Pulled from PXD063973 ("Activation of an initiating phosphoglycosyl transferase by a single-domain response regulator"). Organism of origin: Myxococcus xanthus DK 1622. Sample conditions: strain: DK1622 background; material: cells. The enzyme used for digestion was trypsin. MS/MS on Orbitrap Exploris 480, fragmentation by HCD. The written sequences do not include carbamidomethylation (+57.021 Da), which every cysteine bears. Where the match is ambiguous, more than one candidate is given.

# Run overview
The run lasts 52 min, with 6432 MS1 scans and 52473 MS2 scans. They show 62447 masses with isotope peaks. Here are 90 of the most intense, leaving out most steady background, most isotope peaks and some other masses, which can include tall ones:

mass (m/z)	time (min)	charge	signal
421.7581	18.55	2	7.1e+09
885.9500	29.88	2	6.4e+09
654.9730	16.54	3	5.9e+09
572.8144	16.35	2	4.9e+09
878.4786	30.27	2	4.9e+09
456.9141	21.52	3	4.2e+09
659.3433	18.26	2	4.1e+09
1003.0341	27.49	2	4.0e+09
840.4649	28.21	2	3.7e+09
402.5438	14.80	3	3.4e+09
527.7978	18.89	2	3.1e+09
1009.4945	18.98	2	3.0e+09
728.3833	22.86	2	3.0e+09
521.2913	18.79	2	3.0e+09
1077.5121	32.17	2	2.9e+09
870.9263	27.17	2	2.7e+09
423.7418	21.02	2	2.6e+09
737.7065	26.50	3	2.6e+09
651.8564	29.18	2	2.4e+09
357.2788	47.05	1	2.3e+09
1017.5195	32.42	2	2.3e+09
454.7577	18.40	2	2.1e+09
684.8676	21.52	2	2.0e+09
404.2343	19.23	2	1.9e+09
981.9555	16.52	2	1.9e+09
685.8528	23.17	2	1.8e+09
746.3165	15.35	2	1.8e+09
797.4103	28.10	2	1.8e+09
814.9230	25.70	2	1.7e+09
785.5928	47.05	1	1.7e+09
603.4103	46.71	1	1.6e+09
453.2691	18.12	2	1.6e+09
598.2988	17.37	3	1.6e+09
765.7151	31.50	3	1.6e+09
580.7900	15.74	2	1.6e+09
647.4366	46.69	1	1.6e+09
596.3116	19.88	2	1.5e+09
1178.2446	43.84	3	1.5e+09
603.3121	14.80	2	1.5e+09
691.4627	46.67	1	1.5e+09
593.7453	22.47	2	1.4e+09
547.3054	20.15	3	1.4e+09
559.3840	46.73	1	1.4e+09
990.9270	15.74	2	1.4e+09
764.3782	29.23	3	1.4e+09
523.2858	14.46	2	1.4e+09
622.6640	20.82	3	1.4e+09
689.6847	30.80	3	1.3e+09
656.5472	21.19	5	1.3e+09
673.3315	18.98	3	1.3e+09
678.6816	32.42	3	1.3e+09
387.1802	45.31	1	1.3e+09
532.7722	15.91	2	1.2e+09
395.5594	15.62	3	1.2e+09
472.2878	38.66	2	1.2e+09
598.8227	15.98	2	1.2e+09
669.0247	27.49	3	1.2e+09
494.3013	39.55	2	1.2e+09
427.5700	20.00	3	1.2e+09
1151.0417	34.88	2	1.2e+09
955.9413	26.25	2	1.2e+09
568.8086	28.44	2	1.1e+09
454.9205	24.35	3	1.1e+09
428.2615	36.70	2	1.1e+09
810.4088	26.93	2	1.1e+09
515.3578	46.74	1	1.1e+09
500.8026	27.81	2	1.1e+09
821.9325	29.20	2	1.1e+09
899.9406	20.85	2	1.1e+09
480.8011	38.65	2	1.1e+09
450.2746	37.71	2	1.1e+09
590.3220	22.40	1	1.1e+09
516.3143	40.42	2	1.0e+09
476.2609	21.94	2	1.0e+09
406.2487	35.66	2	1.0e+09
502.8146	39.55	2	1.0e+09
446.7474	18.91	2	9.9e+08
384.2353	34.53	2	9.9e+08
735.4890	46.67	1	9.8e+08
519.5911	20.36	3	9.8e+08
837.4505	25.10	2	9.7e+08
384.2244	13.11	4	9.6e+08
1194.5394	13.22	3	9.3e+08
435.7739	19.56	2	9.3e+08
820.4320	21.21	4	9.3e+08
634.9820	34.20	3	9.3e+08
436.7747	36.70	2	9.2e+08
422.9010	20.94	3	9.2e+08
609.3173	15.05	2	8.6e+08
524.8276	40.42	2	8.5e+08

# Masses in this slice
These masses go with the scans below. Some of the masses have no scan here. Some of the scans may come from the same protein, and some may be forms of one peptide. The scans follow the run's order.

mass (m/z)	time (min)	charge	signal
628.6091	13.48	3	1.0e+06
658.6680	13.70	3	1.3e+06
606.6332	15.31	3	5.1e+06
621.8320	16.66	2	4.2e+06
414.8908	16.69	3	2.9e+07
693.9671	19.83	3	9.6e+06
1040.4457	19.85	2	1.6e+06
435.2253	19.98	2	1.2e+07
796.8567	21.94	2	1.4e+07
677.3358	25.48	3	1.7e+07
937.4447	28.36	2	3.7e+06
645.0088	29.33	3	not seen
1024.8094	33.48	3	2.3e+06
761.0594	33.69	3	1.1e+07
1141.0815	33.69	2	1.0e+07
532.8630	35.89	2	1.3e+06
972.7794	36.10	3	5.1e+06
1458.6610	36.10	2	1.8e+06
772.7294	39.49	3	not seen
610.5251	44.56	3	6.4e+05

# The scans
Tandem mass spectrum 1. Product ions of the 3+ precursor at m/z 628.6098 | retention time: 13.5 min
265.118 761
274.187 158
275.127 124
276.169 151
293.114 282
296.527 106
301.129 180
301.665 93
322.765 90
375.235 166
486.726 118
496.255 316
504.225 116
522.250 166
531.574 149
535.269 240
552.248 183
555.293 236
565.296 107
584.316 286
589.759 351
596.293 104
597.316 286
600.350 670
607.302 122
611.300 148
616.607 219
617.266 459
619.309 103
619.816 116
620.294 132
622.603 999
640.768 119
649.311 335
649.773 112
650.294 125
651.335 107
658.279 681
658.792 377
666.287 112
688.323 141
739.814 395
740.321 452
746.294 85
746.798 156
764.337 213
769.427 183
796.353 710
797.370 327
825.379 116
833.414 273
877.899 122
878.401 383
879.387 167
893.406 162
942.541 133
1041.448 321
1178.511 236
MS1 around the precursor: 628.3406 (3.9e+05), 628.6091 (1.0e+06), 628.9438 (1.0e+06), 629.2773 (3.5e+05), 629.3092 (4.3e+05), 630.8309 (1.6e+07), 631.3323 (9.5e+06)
Ions assigned:
276.169  y2
375.235  y3
535.269  y4
649.311  y5
764.337  y6
1041.448  y8
1178.511  y9
589.759  y9(2+)
658.279  y10(2+)
739.814  y11(2+)
796.353  y12(2+)
877.899  y13(2+)
293.114  b2
649.773  y10-17(2+)
825.379  b6-18
666.287  b10-18(2+)
746.294  b11-18(2+)
265.118  a2
622.603  parent-18(3+)
275.127  int HH
301.129  int YH
740.321  y11(2+)+i
Peptide call: EYLYHHYNDNCVTR [high]
Protein: Membrane protein (MXAN_4735, Q1D376)

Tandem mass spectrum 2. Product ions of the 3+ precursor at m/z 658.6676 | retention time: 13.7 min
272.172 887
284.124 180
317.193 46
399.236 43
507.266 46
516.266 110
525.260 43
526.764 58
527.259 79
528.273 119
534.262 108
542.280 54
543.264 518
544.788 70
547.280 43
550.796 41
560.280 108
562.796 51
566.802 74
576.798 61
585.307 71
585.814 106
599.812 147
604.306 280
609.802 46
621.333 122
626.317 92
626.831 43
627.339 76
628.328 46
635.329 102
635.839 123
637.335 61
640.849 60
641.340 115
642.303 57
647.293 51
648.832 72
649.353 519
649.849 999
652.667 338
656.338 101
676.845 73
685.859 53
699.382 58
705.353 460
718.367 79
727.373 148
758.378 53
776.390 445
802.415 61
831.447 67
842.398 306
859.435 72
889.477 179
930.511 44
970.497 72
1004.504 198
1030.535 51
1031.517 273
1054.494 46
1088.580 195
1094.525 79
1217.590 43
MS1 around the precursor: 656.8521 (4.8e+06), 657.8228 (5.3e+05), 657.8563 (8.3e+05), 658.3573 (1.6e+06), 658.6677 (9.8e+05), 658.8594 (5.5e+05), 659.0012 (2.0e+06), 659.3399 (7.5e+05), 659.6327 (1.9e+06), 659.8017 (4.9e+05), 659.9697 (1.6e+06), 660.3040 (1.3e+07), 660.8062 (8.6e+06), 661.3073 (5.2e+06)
Ions assigned:
317.193  y3
547.280  y5
604.306  y6
705.353  y7
776.390  y8
889.477  y9
1004.504  y10
566.802  y11(2+)
399.236  b3
528.273  b4
656.338  b5
727.373  b6
842.398  b7
970.497  b8
543.264  b9(2+)
599.812  b10(2+)
635.329  b11(2+)
685.859  b12(2+)
758.378  y8-18
534.262  b9-18(2+)
626.317  b11-18(2+)
676.845  b12-18(2+)
699.382  a6
652.667  parent-18(3+)
Peptide call: RELEQADKDLATGTEAAR [high]
Protein: Uncharacterized protein (MXAN_4101, Q1D4Z4)

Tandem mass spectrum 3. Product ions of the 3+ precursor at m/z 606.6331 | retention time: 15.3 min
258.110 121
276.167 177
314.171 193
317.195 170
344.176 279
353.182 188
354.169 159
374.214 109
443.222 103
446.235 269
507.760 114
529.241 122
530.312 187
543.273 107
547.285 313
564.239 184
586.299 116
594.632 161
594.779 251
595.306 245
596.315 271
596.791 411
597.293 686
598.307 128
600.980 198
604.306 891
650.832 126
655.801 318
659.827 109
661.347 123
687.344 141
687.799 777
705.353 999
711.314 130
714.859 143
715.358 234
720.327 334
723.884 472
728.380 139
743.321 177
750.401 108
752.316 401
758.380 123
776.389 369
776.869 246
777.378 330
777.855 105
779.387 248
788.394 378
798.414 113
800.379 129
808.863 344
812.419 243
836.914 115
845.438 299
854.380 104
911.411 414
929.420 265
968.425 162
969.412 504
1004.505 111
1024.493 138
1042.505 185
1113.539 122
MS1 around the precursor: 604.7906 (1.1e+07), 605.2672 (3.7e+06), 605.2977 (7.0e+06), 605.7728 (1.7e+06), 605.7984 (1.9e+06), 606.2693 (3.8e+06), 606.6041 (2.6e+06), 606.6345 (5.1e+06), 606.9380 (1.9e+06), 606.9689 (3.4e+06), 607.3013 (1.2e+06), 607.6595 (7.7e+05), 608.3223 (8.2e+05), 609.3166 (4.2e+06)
Against scan 2, the neutral mass is about 156.10 Da lighter. The peaks in common include that scan's y3, y5, y6, y7, y8 and y10.
Ions assigned:
317.195  y3
446.235  y4
547.285  y5
604.306  y6
705.353  y7
353.182  y7(2+)
776.389  y8
1004.505  y10
659.827  y13(2+)
788.394  y15(2+)
929.420  b8
1042.505  b9
1113.539  b10
586.299  y6-18
687.344  y7-18
758.380  y8-18
650.832  y13-18(2+)
714.859  y14-18(2+)
715.358  y14-17(2+)
779.387  y15-18(2+)
354.169  b3-18
911.411  b8-18
1024.493  b9-18
777.855  b15-18(2+)
344.176  a3
258.110  int EQ
Peptide call: ELEQADKDLATGTEAAR [high]
Protein: Uncharacterized protein (MXAN_4101, Q1D4Z4)

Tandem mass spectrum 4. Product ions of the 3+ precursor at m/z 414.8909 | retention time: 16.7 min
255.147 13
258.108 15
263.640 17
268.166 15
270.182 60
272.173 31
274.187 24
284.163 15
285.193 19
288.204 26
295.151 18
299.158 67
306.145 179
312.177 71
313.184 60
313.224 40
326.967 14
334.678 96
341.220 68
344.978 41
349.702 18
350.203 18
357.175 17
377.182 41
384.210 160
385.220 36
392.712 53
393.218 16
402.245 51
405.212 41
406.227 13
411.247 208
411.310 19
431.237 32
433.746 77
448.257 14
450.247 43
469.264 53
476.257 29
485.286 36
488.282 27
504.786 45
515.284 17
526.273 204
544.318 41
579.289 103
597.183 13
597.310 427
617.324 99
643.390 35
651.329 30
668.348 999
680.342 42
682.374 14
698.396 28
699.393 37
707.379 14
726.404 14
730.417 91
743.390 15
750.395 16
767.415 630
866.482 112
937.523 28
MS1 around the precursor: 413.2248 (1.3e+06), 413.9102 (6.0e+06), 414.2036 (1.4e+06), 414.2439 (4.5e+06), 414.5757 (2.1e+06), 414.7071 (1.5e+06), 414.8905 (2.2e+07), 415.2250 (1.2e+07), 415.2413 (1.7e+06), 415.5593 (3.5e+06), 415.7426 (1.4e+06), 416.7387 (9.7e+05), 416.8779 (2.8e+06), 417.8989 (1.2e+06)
Ions assigned:
312.177  y2
411.247  y3
526.273  y4
263.640  y4(2+)
597.310  y5
299.158  y5(2+)
668.348  y6
334.678  y6(2+)
767.415  y7
384.210  y7(2+)
866.482  y8
433.746  y8(2+)
937.523  y9
469.264  y9(2+)
504.786  y10(2+)
306.145  b3
377.182  b4
295.151  y2-17
750.395  y7-17
258.108  int AAD
270.182  int AVV
341.220  int AAVV
357.175  int VAAD
405.212  int YAAV
Peptide call: AYAAVVAADVHR [high]
Protein: Imelysin-like domain-containing protein (MXAN_5025, Q1D2E3)

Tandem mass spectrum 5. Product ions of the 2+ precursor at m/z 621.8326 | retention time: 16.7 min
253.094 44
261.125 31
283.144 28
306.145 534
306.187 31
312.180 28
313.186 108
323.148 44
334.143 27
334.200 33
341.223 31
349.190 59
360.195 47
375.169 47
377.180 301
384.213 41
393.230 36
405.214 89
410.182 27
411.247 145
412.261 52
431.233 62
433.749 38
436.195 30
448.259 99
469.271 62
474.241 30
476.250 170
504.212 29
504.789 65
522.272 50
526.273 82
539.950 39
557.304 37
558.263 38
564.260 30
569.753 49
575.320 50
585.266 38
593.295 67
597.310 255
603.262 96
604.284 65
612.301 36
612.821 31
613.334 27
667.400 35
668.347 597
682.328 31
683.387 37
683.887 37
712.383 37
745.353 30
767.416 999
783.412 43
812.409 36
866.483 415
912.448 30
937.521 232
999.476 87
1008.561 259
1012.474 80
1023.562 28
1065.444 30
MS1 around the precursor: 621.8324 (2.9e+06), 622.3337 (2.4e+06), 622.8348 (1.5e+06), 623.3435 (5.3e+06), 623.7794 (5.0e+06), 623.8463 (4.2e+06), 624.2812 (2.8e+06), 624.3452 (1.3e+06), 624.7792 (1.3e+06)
Same neutral mass as scan 4, in a different charge state and at about the same time. The peaks in common include that scan's y6, y7, y7(2+), y8, y8(2+), y9, y9(2+) and y10(2+).
Ions assigned:
312.180  y2
411.247  y3
526.273  y4
597.310  y5
668.347  y6
767.416  y7
384.213  y7(2+)
866.483  y8
433.749  y8(2+)
937.521  y9
469.271  y9(2+)
1008.561  y10
504.789  y10(2+)
306.145  b3
377.180  b4
476.250  b5
575.320  b6
557.304  b6-18
349.190  a4
448.259  a5
612.821  parent-18(2+)
405.214  int YAAV
Peptide call: AYAAVVAADVHR [high]
Protein: Imelysin-like domain-containing protein (MXAN_5025, Q1D2E3)

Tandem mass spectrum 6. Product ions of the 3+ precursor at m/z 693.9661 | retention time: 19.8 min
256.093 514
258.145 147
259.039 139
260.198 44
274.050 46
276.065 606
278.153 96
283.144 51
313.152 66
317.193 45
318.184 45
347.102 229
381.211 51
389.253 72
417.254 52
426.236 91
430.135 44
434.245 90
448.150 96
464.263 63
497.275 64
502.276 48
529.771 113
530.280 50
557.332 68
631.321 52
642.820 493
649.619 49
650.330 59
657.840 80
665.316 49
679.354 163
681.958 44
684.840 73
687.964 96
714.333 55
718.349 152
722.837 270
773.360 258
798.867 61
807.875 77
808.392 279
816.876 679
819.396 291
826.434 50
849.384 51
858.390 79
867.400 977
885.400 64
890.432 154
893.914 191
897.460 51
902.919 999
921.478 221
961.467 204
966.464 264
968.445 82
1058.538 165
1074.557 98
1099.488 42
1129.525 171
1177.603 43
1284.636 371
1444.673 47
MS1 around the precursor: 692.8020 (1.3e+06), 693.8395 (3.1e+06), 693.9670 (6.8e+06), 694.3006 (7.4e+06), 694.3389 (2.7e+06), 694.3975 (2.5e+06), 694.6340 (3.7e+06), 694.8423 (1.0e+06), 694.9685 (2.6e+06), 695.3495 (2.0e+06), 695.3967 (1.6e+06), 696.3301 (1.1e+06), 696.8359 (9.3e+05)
Ions assigned:
317.193  y3
464.263  y4
679.354  y6
808.392  y7
921.478  y8
1058.538  y9
529.771  y9(2+)
1284.636  y11
642.820  y11(2+)
1444.673  y12
722.837  y12(2+)
773.360  y13(2+)
816.876  y14(2+)
867.400  y15(2+)
902.919  y16(2+)
276.065  b2
347.102  b3
448.150  b4
807.875  y14-18(2+)
858.390  y15-18(2+)
893.914  y16-18(2+)
430.135  b4-18
687.964  parent-18(3+)
Peptide call: DCATSTCPEHLESQFAAR [high]
Protein: Imelysin-like domain-containing protein (MXAN_5025, Q1D2E3)
Further peaks fit a co-eluting peptide: SGIYFTSEAQQR, 2+, precursor 693.83. Ions: b3 258.145, y4 502.276, y5 631.321, y6 718.349, y7 819.396, b8 885.400, y8 966.464, y9 1129.525

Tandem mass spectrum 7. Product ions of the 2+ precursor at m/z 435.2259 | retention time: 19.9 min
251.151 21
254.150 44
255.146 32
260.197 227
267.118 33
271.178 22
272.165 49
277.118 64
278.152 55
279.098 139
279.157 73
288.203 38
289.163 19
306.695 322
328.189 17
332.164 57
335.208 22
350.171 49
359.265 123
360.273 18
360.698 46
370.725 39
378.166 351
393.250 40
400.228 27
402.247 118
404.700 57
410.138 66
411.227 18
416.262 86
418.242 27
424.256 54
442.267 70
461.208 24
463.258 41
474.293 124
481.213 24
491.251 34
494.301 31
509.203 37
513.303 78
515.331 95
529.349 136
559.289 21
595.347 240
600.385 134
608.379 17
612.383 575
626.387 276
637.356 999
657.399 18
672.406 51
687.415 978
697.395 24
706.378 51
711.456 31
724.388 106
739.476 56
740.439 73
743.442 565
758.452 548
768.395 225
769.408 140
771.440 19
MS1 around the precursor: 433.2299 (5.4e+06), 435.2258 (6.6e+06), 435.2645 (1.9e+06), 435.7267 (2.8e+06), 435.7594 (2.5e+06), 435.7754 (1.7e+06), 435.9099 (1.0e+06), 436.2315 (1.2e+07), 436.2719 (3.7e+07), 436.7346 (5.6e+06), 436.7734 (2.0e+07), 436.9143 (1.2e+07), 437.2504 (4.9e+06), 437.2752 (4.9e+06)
Ions assigned:
260.197  y2
359.265  y3
474.293  y4
637.356  y5
768.395  y6
328.189  int DVI
378.166  int YDV
410.138  int MYD
491.251  int YDVI
Peptide call: TMYDVIK [high]
Protein: Imelysin-like domain-containing protein (MXAN_5025, Q1D2E3)

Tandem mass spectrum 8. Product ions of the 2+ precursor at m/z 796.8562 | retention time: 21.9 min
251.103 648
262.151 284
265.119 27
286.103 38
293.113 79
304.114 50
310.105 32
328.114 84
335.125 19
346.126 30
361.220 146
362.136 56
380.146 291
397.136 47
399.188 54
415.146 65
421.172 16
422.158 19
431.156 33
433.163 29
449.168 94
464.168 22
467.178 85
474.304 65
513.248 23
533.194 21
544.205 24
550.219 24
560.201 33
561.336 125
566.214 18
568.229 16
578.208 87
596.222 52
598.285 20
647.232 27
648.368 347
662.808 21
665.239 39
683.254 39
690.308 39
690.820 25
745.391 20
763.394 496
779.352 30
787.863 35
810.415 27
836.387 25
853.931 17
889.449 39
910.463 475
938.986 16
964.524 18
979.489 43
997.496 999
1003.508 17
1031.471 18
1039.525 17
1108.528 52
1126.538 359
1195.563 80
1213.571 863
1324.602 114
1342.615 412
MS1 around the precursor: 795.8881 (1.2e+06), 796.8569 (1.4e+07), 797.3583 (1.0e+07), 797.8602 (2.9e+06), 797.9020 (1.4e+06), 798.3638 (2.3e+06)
Ions assigned:
262.151  y2
361.220  y3
474.304  y4
561.336  y5
648.368  y6
763.394  y7
910.463  y8
997.496  y9
1126.538  y10
1213.571  y11
1342.615  y12
251.103  b2
380.146  b3
467.178  b4
596.222  b5
683.254  b6
745.391  y7-18
979.489  y9-18
1108.528  y10-18
1195.563  y11-18
598.285  y11-18(2+)
1324.602  y12-18
662.808  y12-18(2+)
362.136  b3-18
449.168  b4-18
578.208  b5-18
665.239  b6-18
568.229  a5
265.119  int YE-28
286.103  int SES-18
293.113  int YE
304.114  int SES
328.114  int ESE-18
346.126  int ESE
Peptide call: SYESESFDSSLVSR [high]
Protein: Imelysin-like domain-containing protein (MXAN_5025, Q1D2E3)

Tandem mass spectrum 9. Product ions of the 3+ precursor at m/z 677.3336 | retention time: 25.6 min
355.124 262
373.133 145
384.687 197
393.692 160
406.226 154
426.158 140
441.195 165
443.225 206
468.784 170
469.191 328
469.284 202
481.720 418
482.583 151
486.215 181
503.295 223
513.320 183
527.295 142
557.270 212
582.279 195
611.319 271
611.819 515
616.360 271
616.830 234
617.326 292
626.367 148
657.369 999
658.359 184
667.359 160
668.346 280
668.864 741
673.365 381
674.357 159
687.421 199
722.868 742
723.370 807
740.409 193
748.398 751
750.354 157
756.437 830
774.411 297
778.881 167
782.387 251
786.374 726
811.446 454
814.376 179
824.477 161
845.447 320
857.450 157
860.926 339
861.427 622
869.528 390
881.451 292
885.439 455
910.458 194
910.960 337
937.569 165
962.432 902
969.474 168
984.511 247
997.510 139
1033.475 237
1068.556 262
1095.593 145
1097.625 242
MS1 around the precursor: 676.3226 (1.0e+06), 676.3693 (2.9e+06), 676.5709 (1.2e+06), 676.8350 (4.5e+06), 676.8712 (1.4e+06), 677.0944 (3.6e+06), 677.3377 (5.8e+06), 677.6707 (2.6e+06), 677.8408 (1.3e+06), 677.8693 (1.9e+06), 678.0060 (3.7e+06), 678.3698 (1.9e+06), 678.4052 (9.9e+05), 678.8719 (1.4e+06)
Ions assigned:
750.354  y6
962.432  y8
481.720  y8(2+)
1033.475  y9
527.295  b5
626.367  b6
740.409  b7
811.446  b8
406.226  b8(2+)
1068.556  b10
Peptide call: RADALVNAWAPDQENFGR [fairly high]
Protein: Imelysin-like domain-containing protein (MXAN_5025, Q1D2E3)
Further peaks fit a co-eluting peptide: DRDGLTQVVFEPDHAEAHALAGSLR, 4+, precursor 676.84. Ions: y5 503.295, b5 557.270, y7 687.421, b7 786.374, y8 824.477, b9 984.511, y11 1095.593

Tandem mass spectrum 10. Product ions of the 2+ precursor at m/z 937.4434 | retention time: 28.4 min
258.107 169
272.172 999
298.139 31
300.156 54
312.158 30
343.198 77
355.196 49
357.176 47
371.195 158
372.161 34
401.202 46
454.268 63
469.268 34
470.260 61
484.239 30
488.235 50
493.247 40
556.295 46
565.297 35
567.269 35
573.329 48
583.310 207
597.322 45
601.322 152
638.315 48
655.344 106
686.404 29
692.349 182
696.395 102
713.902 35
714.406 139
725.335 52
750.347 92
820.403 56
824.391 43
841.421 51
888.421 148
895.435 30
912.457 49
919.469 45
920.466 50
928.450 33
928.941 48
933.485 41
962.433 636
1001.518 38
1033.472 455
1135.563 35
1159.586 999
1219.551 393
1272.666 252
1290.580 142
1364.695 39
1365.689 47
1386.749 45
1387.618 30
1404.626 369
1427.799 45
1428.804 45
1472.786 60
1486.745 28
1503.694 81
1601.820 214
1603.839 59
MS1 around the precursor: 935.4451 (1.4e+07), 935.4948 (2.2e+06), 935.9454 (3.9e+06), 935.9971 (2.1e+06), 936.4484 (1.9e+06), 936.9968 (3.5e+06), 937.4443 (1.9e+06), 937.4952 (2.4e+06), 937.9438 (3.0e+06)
Relative to scan 9, this peptide measures about 156.11 Da lighter. The peaks in common include that scan's y6, y8 and y9. Moved by the same mass: that scan's b5 to 371.195 (b4 here), b6 to 470.260 (b5 here), b8 to 655.344 (b7 here), b10 to 912.457 (b9 here).
Ions assigned:
493.247  y4
750.347  y6
962.433  y8
1033.472  y9
1219.551  y10
1290.580  y11
1404.626  y12
1503.694  y13
258.107  b3
371.195  b4
470.260  b5
655.344  b7
841.421  b8
912.457  b9
1387.618  y12-17
567.269  b6-17
638.315  b7-17
824.391  b8-17
895.435  b9-17
343.198  a4
928.450  parent-18(2+)
928.941  parent-17(2+)
300.156  int DAL
Peptide call: ADALVNAWAPDQENFGR [high]
Protein: Imelysin-like domain-containing protein (MXAN_5025, Q1D2E3)

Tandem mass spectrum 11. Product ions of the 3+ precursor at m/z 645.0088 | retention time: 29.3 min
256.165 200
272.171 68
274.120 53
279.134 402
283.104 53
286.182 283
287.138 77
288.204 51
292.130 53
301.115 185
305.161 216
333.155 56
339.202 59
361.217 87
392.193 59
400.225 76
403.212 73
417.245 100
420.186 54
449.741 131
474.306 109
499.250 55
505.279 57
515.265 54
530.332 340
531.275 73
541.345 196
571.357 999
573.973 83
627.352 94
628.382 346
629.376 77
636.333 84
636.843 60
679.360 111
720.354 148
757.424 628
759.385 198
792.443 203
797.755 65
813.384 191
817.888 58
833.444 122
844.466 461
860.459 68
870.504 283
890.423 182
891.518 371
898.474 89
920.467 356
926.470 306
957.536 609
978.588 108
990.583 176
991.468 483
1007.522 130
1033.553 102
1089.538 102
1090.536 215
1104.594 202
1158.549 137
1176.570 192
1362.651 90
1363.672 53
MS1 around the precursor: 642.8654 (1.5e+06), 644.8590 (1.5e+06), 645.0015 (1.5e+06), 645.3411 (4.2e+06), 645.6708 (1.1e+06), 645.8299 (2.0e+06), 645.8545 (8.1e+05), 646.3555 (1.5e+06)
Ions assigned:
361.217  y3
474.306  y4
571.357  y5
286.182  y5(2+)
757.424  y6
844.466  y7
1007.522  y8
813.384  b8
926.470  b9
1089.538  b10
1176.570  b11
1362.651  b12
1158.549  b11-18
898.474  a9
Peptide call: GGAEIRDNIYSWPLVSR [fairly high]
Protein: Imelysin-like domain-containing protein (MXAN_5025, Q1D2E3)

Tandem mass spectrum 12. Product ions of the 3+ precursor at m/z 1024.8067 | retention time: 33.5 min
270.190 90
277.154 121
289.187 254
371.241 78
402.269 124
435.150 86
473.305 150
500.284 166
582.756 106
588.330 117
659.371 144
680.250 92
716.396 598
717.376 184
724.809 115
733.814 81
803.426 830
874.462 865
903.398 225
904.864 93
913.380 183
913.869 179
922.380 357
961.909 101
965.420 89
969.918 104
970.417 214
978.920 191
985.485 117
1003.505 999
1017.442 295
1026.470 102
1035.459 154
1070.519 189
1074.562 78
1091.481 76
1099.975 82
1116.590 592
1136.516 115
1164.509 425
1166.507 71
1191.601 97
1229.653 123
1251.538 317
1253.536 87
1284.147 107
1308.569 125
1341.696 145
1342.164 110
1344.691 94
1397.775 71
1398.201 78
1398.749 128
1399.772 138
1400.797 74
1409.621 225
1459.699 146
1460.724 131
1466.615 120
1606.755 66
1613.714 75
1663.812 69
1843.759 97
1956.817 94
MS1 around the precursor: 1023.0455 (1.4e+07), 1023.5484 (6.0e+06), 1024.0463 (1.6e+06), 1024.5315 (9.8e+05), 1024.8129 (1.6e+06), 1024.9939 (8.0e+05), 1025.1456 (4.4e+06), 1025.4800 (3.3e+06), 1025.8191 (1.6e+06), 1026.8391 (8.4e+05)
Ions assigned:
289.187  y3
402.269  y4
473.305  y5
588.330  y6
659.371  y7
716.396  y8
803.426  y9
874.462  y10
1003.505  y11
1116.590  y12
1229.653  y13
1344.691  y14
1459.699  y15
1663.812  y17
270.190  b2
371.241  b3
500.284  b4
903.398  b8
1017.442  b9
1164.509  b10
582.756  b10(2+)
1251.538  b11
1308.569  b12
1409.621  b13
1466.615  b14
733.814  b14(2+)
1613.714  b15
1843.759  b17
922.380  b17(2+)
1956.817  b18
978.920  b18(2+)
1035.459  b19(2+)
1099.975  b20(2+)
985.485  y11-18
724.809  b14-18(2+)
913.380  b17-18(2+)
913.869  b17-17(2+)
969.918  b18-18(2+)
970.417  b18-17(2+)
1026.470  b19-18(2+)
1091.481  b20-17(2+)
1136.516  a10
435.150  int GFDD
Peptide call: RITEGCGENFSGTGFDDLLEASGADALAAK [fairly high]
Protein: Imelysin-like domain-containing protein (MXAN_5025, Q1D2E3)

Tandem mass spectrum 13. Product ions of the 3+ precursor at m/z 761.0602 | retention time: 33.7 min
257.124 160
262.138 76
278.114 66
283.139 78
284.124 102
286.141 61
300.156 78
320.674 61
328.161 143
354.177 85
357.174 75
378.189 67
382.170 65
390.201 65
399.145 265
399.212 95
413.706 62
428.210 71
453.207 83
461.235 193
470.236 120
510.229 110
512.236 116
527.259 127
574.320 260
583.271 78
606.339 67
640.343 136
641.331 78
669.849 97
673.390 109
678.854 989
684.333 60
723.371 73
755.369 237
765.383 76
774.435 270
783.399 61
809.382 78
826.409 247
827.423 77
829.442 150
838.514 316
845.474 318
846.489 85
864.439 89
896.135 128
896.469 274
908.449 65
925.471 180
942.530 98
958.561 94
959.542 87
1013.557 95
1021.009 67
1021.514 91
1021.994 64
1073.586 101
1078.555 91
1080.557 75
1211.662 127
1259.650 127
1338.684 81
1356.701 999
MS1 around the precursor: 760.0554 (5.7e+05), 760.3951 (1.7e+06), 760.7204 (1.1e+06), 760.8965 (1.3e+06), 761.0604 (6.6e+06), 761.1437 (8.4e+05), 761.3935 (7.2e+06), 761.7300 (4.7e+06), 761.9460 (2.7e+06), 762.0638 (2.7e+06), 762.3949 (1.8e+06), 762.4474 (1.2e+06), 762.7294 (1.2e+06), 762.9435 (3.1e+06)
Ions assigned:
262.138  y2
390.201  y3
461.235  y4
574.320  y5
673.390  y6
774.435  y7
845.474  y8
958.561  y9
1073.586  y10
1259.650  y12
1356.701  y13
678.854  y13(2+)
257.124  b3
328.161  b4
470.236  b6
527.259  b7
640.343  b8
755.369  b9
826.409  b10
925.471  b11
1338.684  y13-18
669.849  y13-18(2+)
382.170  b5-17
453.207  b6-17
510.229  b7-17
809.382  b10-17
908.449  b11-17
284.124  int PGE
286.141  int GID
512.236  int PGEDL
583.271  int PGEDLA
Peptide call: NAAAAAGIDAVPGEDLATVLAQDK [high]
Protein: Imelysin-like domain-containing protein (MXAN_5025, Q1D2E3)
Further peaks fit a co-eluting peptide: ALDENSPDINPTALYTYAAIK, 3+, precursor 760.72. Ions: b3 300.156, y7 829.442, y8 942.530, y11 1211.662

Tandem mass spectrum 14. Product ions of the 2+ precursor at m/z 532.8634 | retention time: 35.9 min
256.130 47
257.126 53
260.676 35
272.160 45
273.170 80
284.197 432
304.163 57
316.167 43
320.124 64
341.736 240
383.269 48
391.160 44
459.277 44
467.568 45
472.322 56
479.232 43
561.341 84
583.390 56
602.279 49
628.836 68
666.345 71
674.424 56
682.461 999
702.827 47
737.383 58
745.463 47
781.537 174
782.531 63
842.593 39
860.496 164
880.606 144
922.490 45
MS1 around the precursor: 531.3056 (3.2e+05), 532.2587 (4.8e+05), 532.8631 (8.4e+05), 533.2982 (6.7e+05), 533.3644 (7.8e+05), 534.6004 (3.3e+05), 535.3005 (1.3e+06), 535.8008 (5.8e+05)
Ions assigned:
472.322  y4
682.461  y6
341.736  y6(2+)
781.537  y7
880.606  y8
284.197  b3
383.269  b4
Peptide call: ALVVPLVVRV [fairly high]
Protein: Ribonuclease J (rnj, Q1DC87)

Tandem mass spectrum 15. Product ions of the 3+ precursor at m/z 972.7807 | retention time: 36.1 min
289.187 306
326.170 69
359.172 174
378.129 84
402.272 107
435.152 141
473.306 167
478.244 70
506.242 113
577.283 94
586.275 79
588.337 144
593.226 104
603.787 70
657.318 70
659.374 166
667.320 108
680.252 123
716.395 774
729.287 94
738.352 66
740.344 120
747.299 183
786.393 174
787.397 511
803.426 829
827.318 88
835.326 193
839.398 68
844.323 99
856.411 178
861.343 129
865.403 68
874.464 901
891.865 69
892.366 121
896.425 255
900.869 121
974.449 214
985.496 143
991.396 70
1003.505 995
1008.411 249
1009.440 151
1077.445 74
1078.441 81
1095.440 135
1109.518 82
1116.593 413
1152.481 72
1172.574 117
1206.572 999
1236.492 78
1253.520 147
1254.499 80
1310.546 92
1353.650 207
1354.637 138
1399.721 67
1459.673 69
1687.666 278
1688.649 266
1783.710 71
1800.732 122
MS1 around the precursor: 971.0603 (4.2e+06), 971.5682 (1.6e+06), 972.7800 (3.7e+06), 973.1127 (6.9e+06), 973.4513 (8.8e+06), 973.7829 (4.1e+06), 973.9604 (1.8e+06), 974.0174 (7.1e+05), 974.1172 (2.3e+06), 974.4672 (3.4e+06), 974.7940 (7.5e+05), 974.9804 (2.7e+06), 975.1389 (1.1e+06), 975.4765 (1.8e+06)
Relative to scan 12, this peptide measures about 156.08 Da lighter. Shared peaks include that scan's y5, y6, y7, y8, y9, y10, y11 and y12. Moved by the same mass: scan 12's b10 to 1008.411 (b9 here), b11 to 1095.440 (b10 here), b13 to 1253.520 (b12 here), b17 to 1687.666 (b16 here), b18 to 1800.732 (b17 here).
Ions assigned:
289.187  y3
402.272  y4
473.306  y5
588.337  y6
659.374  y7
716.395  y8
803.426  y9
874.464  y10
1003.505  y11
1116.593  y12
747.299  b7
861.343  b8
1008.411  b9
1095.440  b10
1253.520  b12
1687.666  b16
1800.732  b17
786.393  y9-17
985.496  y11-18
326.170  b3-18
729.287  b7-18
844.323  b8-17
1236.492  b12-17
1783.710  b17-17
378.129  int FDD
435.152  int GFDD
Peptide call: ITEGCGENFSGTGFDDLLEASGADALAAK [high]
Protein: Imelysin-like domain-containing protein (MXAN_5025, Q1D2E3)
Further peaks fit a co-eluting peptide: FSPNFFPPEEMTFVEK, 2+, precursor 973.46. Ions: b6 740.344, y9 1109.518, y10 1206.572, y11 1353.650

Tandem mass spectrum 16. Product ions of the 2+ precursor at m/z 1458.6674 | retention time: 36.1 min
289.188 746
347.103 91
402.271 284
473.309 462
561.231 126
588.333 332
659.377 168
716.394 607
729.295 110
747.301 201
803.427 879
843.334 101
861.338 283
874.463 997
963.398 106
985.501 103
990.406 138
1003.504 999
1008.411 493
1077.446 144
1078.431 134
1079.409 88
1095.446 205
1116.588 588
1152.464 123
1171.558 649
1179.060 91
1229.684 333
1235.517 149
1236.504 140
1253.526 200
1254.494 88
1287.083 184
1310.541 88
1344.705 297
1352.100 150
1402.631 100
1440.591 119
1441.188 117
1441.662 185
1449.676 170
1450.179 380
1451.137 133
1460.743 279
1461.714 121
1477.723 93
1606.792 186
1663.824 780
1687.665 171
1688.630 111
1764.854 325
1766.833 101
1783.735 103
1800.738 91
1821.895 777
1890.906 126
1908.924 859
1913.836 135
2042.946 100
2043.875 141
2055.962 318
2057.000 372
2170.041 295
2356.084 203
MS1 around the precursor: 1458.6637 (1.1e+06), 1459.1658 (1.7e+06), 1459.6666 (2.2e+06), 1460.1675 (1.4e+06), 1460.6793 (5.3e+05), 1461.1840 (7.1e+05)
The same neutral mass as scan 15, at another charge and at about the same time. Shared peaks include that scan's y5, y6, y7, y8, y9, y10, y11 and y12.
Ions assigned:
289.188  y3
402.271  y4
473.309  y5
588.333  y6
659.377  y7
716.394  y8
803.427  y9
874.463  y10
1003.504  y11
1116.588  y12
1229.684  y13
1344.705  y14
1606.792  y16
1663.824  y17
1764.854  y18
1821.895  y19
1908.924  y20
2055.962  y21
2170.041  y22
2356.084  y24
1287.083  y26(2+)
561.231  b5
747.301  b7
861.338  b8
1008.411  b9
1095.446  b10
1152.464  b11
1253.526  b12
1310.541  b13
1687.665  b16
1800.738  b17
1913.836  b18
985.501  y11-18
1890.906  y20-18
729.295  b7-18
843.334  b8-18
990.406  b9-18
1077.446  b10-18
1078.431  b10-17
1235.517  b12-18
1236.504  b12-17
1440.591  b14-17
1783.735  b17-17
1449.676  parent-18(2+)
1450.179  parent-17(2+)
347.103  int EGC
Peptide call: ITEGCGENFSGTGFDDLLEASGADALAAK [high]
Protein: Imelysin-like domain-containing protein (MXAN_5025, Q1D2E3)

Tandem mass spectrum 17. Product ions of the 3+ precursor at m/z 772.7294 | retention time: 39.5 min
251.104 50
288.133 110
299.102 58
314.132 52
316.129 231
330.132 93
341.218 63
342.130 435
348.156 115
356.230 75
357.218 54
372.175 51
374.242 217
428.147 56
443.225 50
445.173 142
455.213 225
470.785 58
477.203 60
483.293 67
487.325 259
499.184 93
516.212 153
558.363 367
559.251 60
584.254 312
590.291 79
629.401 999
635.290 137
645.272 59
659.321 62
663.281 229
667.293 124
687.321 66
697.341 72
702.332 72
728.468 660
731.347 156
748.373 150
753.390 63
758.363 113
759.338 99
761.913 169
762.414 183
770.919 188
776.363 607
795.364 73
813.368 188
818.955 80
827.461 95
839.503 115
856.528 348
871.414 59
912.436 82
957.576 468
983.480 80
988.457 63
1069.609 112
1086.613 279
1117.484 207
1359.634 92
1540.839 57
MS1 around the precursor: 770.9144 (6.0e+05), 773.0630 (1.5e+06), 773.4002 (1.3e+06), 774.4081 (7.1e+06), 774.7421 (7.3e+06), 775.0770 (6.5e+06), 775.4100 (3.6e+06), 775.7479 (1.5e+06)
Ions assigned:
374.242  y3
487.325  y4
558.363  y5
629.401  y6
728.468  y7
856.528  y8
957.576  y9
1086.613  y10
1540.839  y14
770.919  y14(2+)
827.461  y15(2+)
316.129  b2
445.173  b3
516.212  b4
663.281  b5
776.363  b6
1117.484  b9
356.230  y3-18
357.218  y3-17
839.503  y8-17
761.913  y14-18(2+)
818.955  y15-17(2+)
645.272  b5-18
758.363  b6-18
288.133  a2
748.373  a6
330.132  int EEA
341.218  int LQV
342.130  int PDE
348.156  int EAF
372.175  int ELE
455.213  int LPDE
584.254  int PDELE
762.414  y14-18(2+)+i
Peptide call: WEEAFLPDELETQVAALQVK [high]
Protein: Membrane protein (MXAN_4735, Q1D376)

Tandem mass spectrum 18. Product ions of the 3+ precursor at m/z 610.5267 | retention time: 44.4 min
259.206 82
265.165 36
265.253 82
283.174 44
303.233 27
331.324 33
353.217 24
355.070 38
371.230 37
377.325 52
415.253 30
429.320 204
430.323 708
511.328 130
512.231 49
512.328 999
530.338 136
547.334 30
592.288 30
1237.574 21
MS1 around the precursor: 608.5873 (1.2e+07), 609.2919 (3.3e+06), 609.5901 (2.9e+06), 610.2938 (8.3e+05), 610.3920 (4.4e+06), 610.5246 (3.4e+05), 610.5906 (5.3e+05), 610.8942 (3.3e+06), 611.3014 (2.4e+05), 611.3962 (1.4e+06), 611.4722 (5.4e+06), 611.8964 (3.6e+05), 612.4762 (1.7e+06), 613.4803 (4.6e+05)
Ions assigned: nothing assigned
Peptide call: no reliable match

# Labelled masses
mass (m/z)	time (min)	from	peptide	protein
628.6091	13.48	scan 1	EYLYHHYNDNCVTR	Membrane protein (Q1D376)
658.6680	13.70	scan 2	RELEQADKDLATGTEAAR	Uncharacterized protein (Q1D4Z4)
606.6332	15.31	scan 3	ELEQADKDLATGTEAAR	Uncharacterized protein (Q1D4Z4)
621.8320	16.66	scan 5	AYAAVVAADVHR	Imelysin-like domain-containing protein (Q1D2E3)
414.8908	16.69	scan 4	AYAAVVAADVHR	Imelysin-like domain-containing protein (Q1D2E3)
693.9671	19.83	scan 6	DCATSTCPEHLESQFAAR	Imelysin-like domain-containing protein (Q1D2E3)
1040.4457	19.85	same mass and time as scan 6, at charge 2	DCATSTCPEHLESQFAAR	Imelysin-like domain-containing protein (Q1D2E3)
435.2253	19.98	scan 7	TMYDVIK	Imelysin-like domain-containing protein (Q1D2E3)
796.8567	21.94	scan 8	SYESESFDSSLVSR	Imelysin-like domain-containing protein (Q1D2E3)
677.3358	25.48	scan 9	RADALVNAWAPDQENFGR	Imelysin-like domain-containing protein (Q1D2E3)
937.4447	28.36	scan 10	ADALVNAWAPDQENFGR	Imelysin-like domain-containing protein (Q1D2E3)
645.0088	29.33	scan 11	GGAEIRDNIYSWPLVSR	Imelysin-like domain-containing protein (Q1D2E3)
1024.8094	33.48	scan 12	RITEGCGENFSGTGFDDLLEASGADALAAK	Imelysin-like domain-containing protein (Q1D2E3)
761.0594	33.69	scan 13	NAAAAAGIDAVPGEDLATVLAQDK	Imelysin-like domain-containing protein (Q1D2E3)
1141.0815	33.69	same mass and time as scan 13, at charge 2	NAAAAAGIDAVPGEDLATVLAQDK	Imelysin-like domain-containing protein (Q1D2E3)
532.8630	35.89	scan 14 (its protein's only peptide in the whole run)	ALVVPLVVRV	rnj (rests on one peptide)
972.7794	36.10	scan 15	ITEGCGENFSGTGFDDLLEASGADALAAK	Imelysin-like domain-containing protein (Q1D2E3)
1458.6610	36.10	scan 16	ITEGCGENFSGTGFDDLLEASGADALAAK	Imelysin-like domain-containing protein (Q1D2E3)
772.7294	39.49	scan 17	WEEAFLPDELETQVAALQVK	Membrane protein (Q1D376)
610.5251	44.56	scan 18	unknown	-

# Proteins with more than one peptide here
- Scans 1 and 17: 2 peptides of Membrane protein (MXAN_4735, Q1D376). These scans cover residues 121-134 and 192-211 of its 415 residues.
- Scans 2 and 3: 2 peptides of Uncharacterized protein (MXAN_4101, Q1D4Z4). These scans cover residues 38-55 of its 91 residues.
- Scans 4, 5, 6, 7, 8, 9, 10, 11, 12, 13, 15 and 16: 10 peptides of Imelysin-like domain-containing protein (MXAN_5025, Q1D2E3). These scans cover residues 152-168, 179-192, 237-266, 312-329, 343-372, 377-400 and 405-411 of its 438 residues.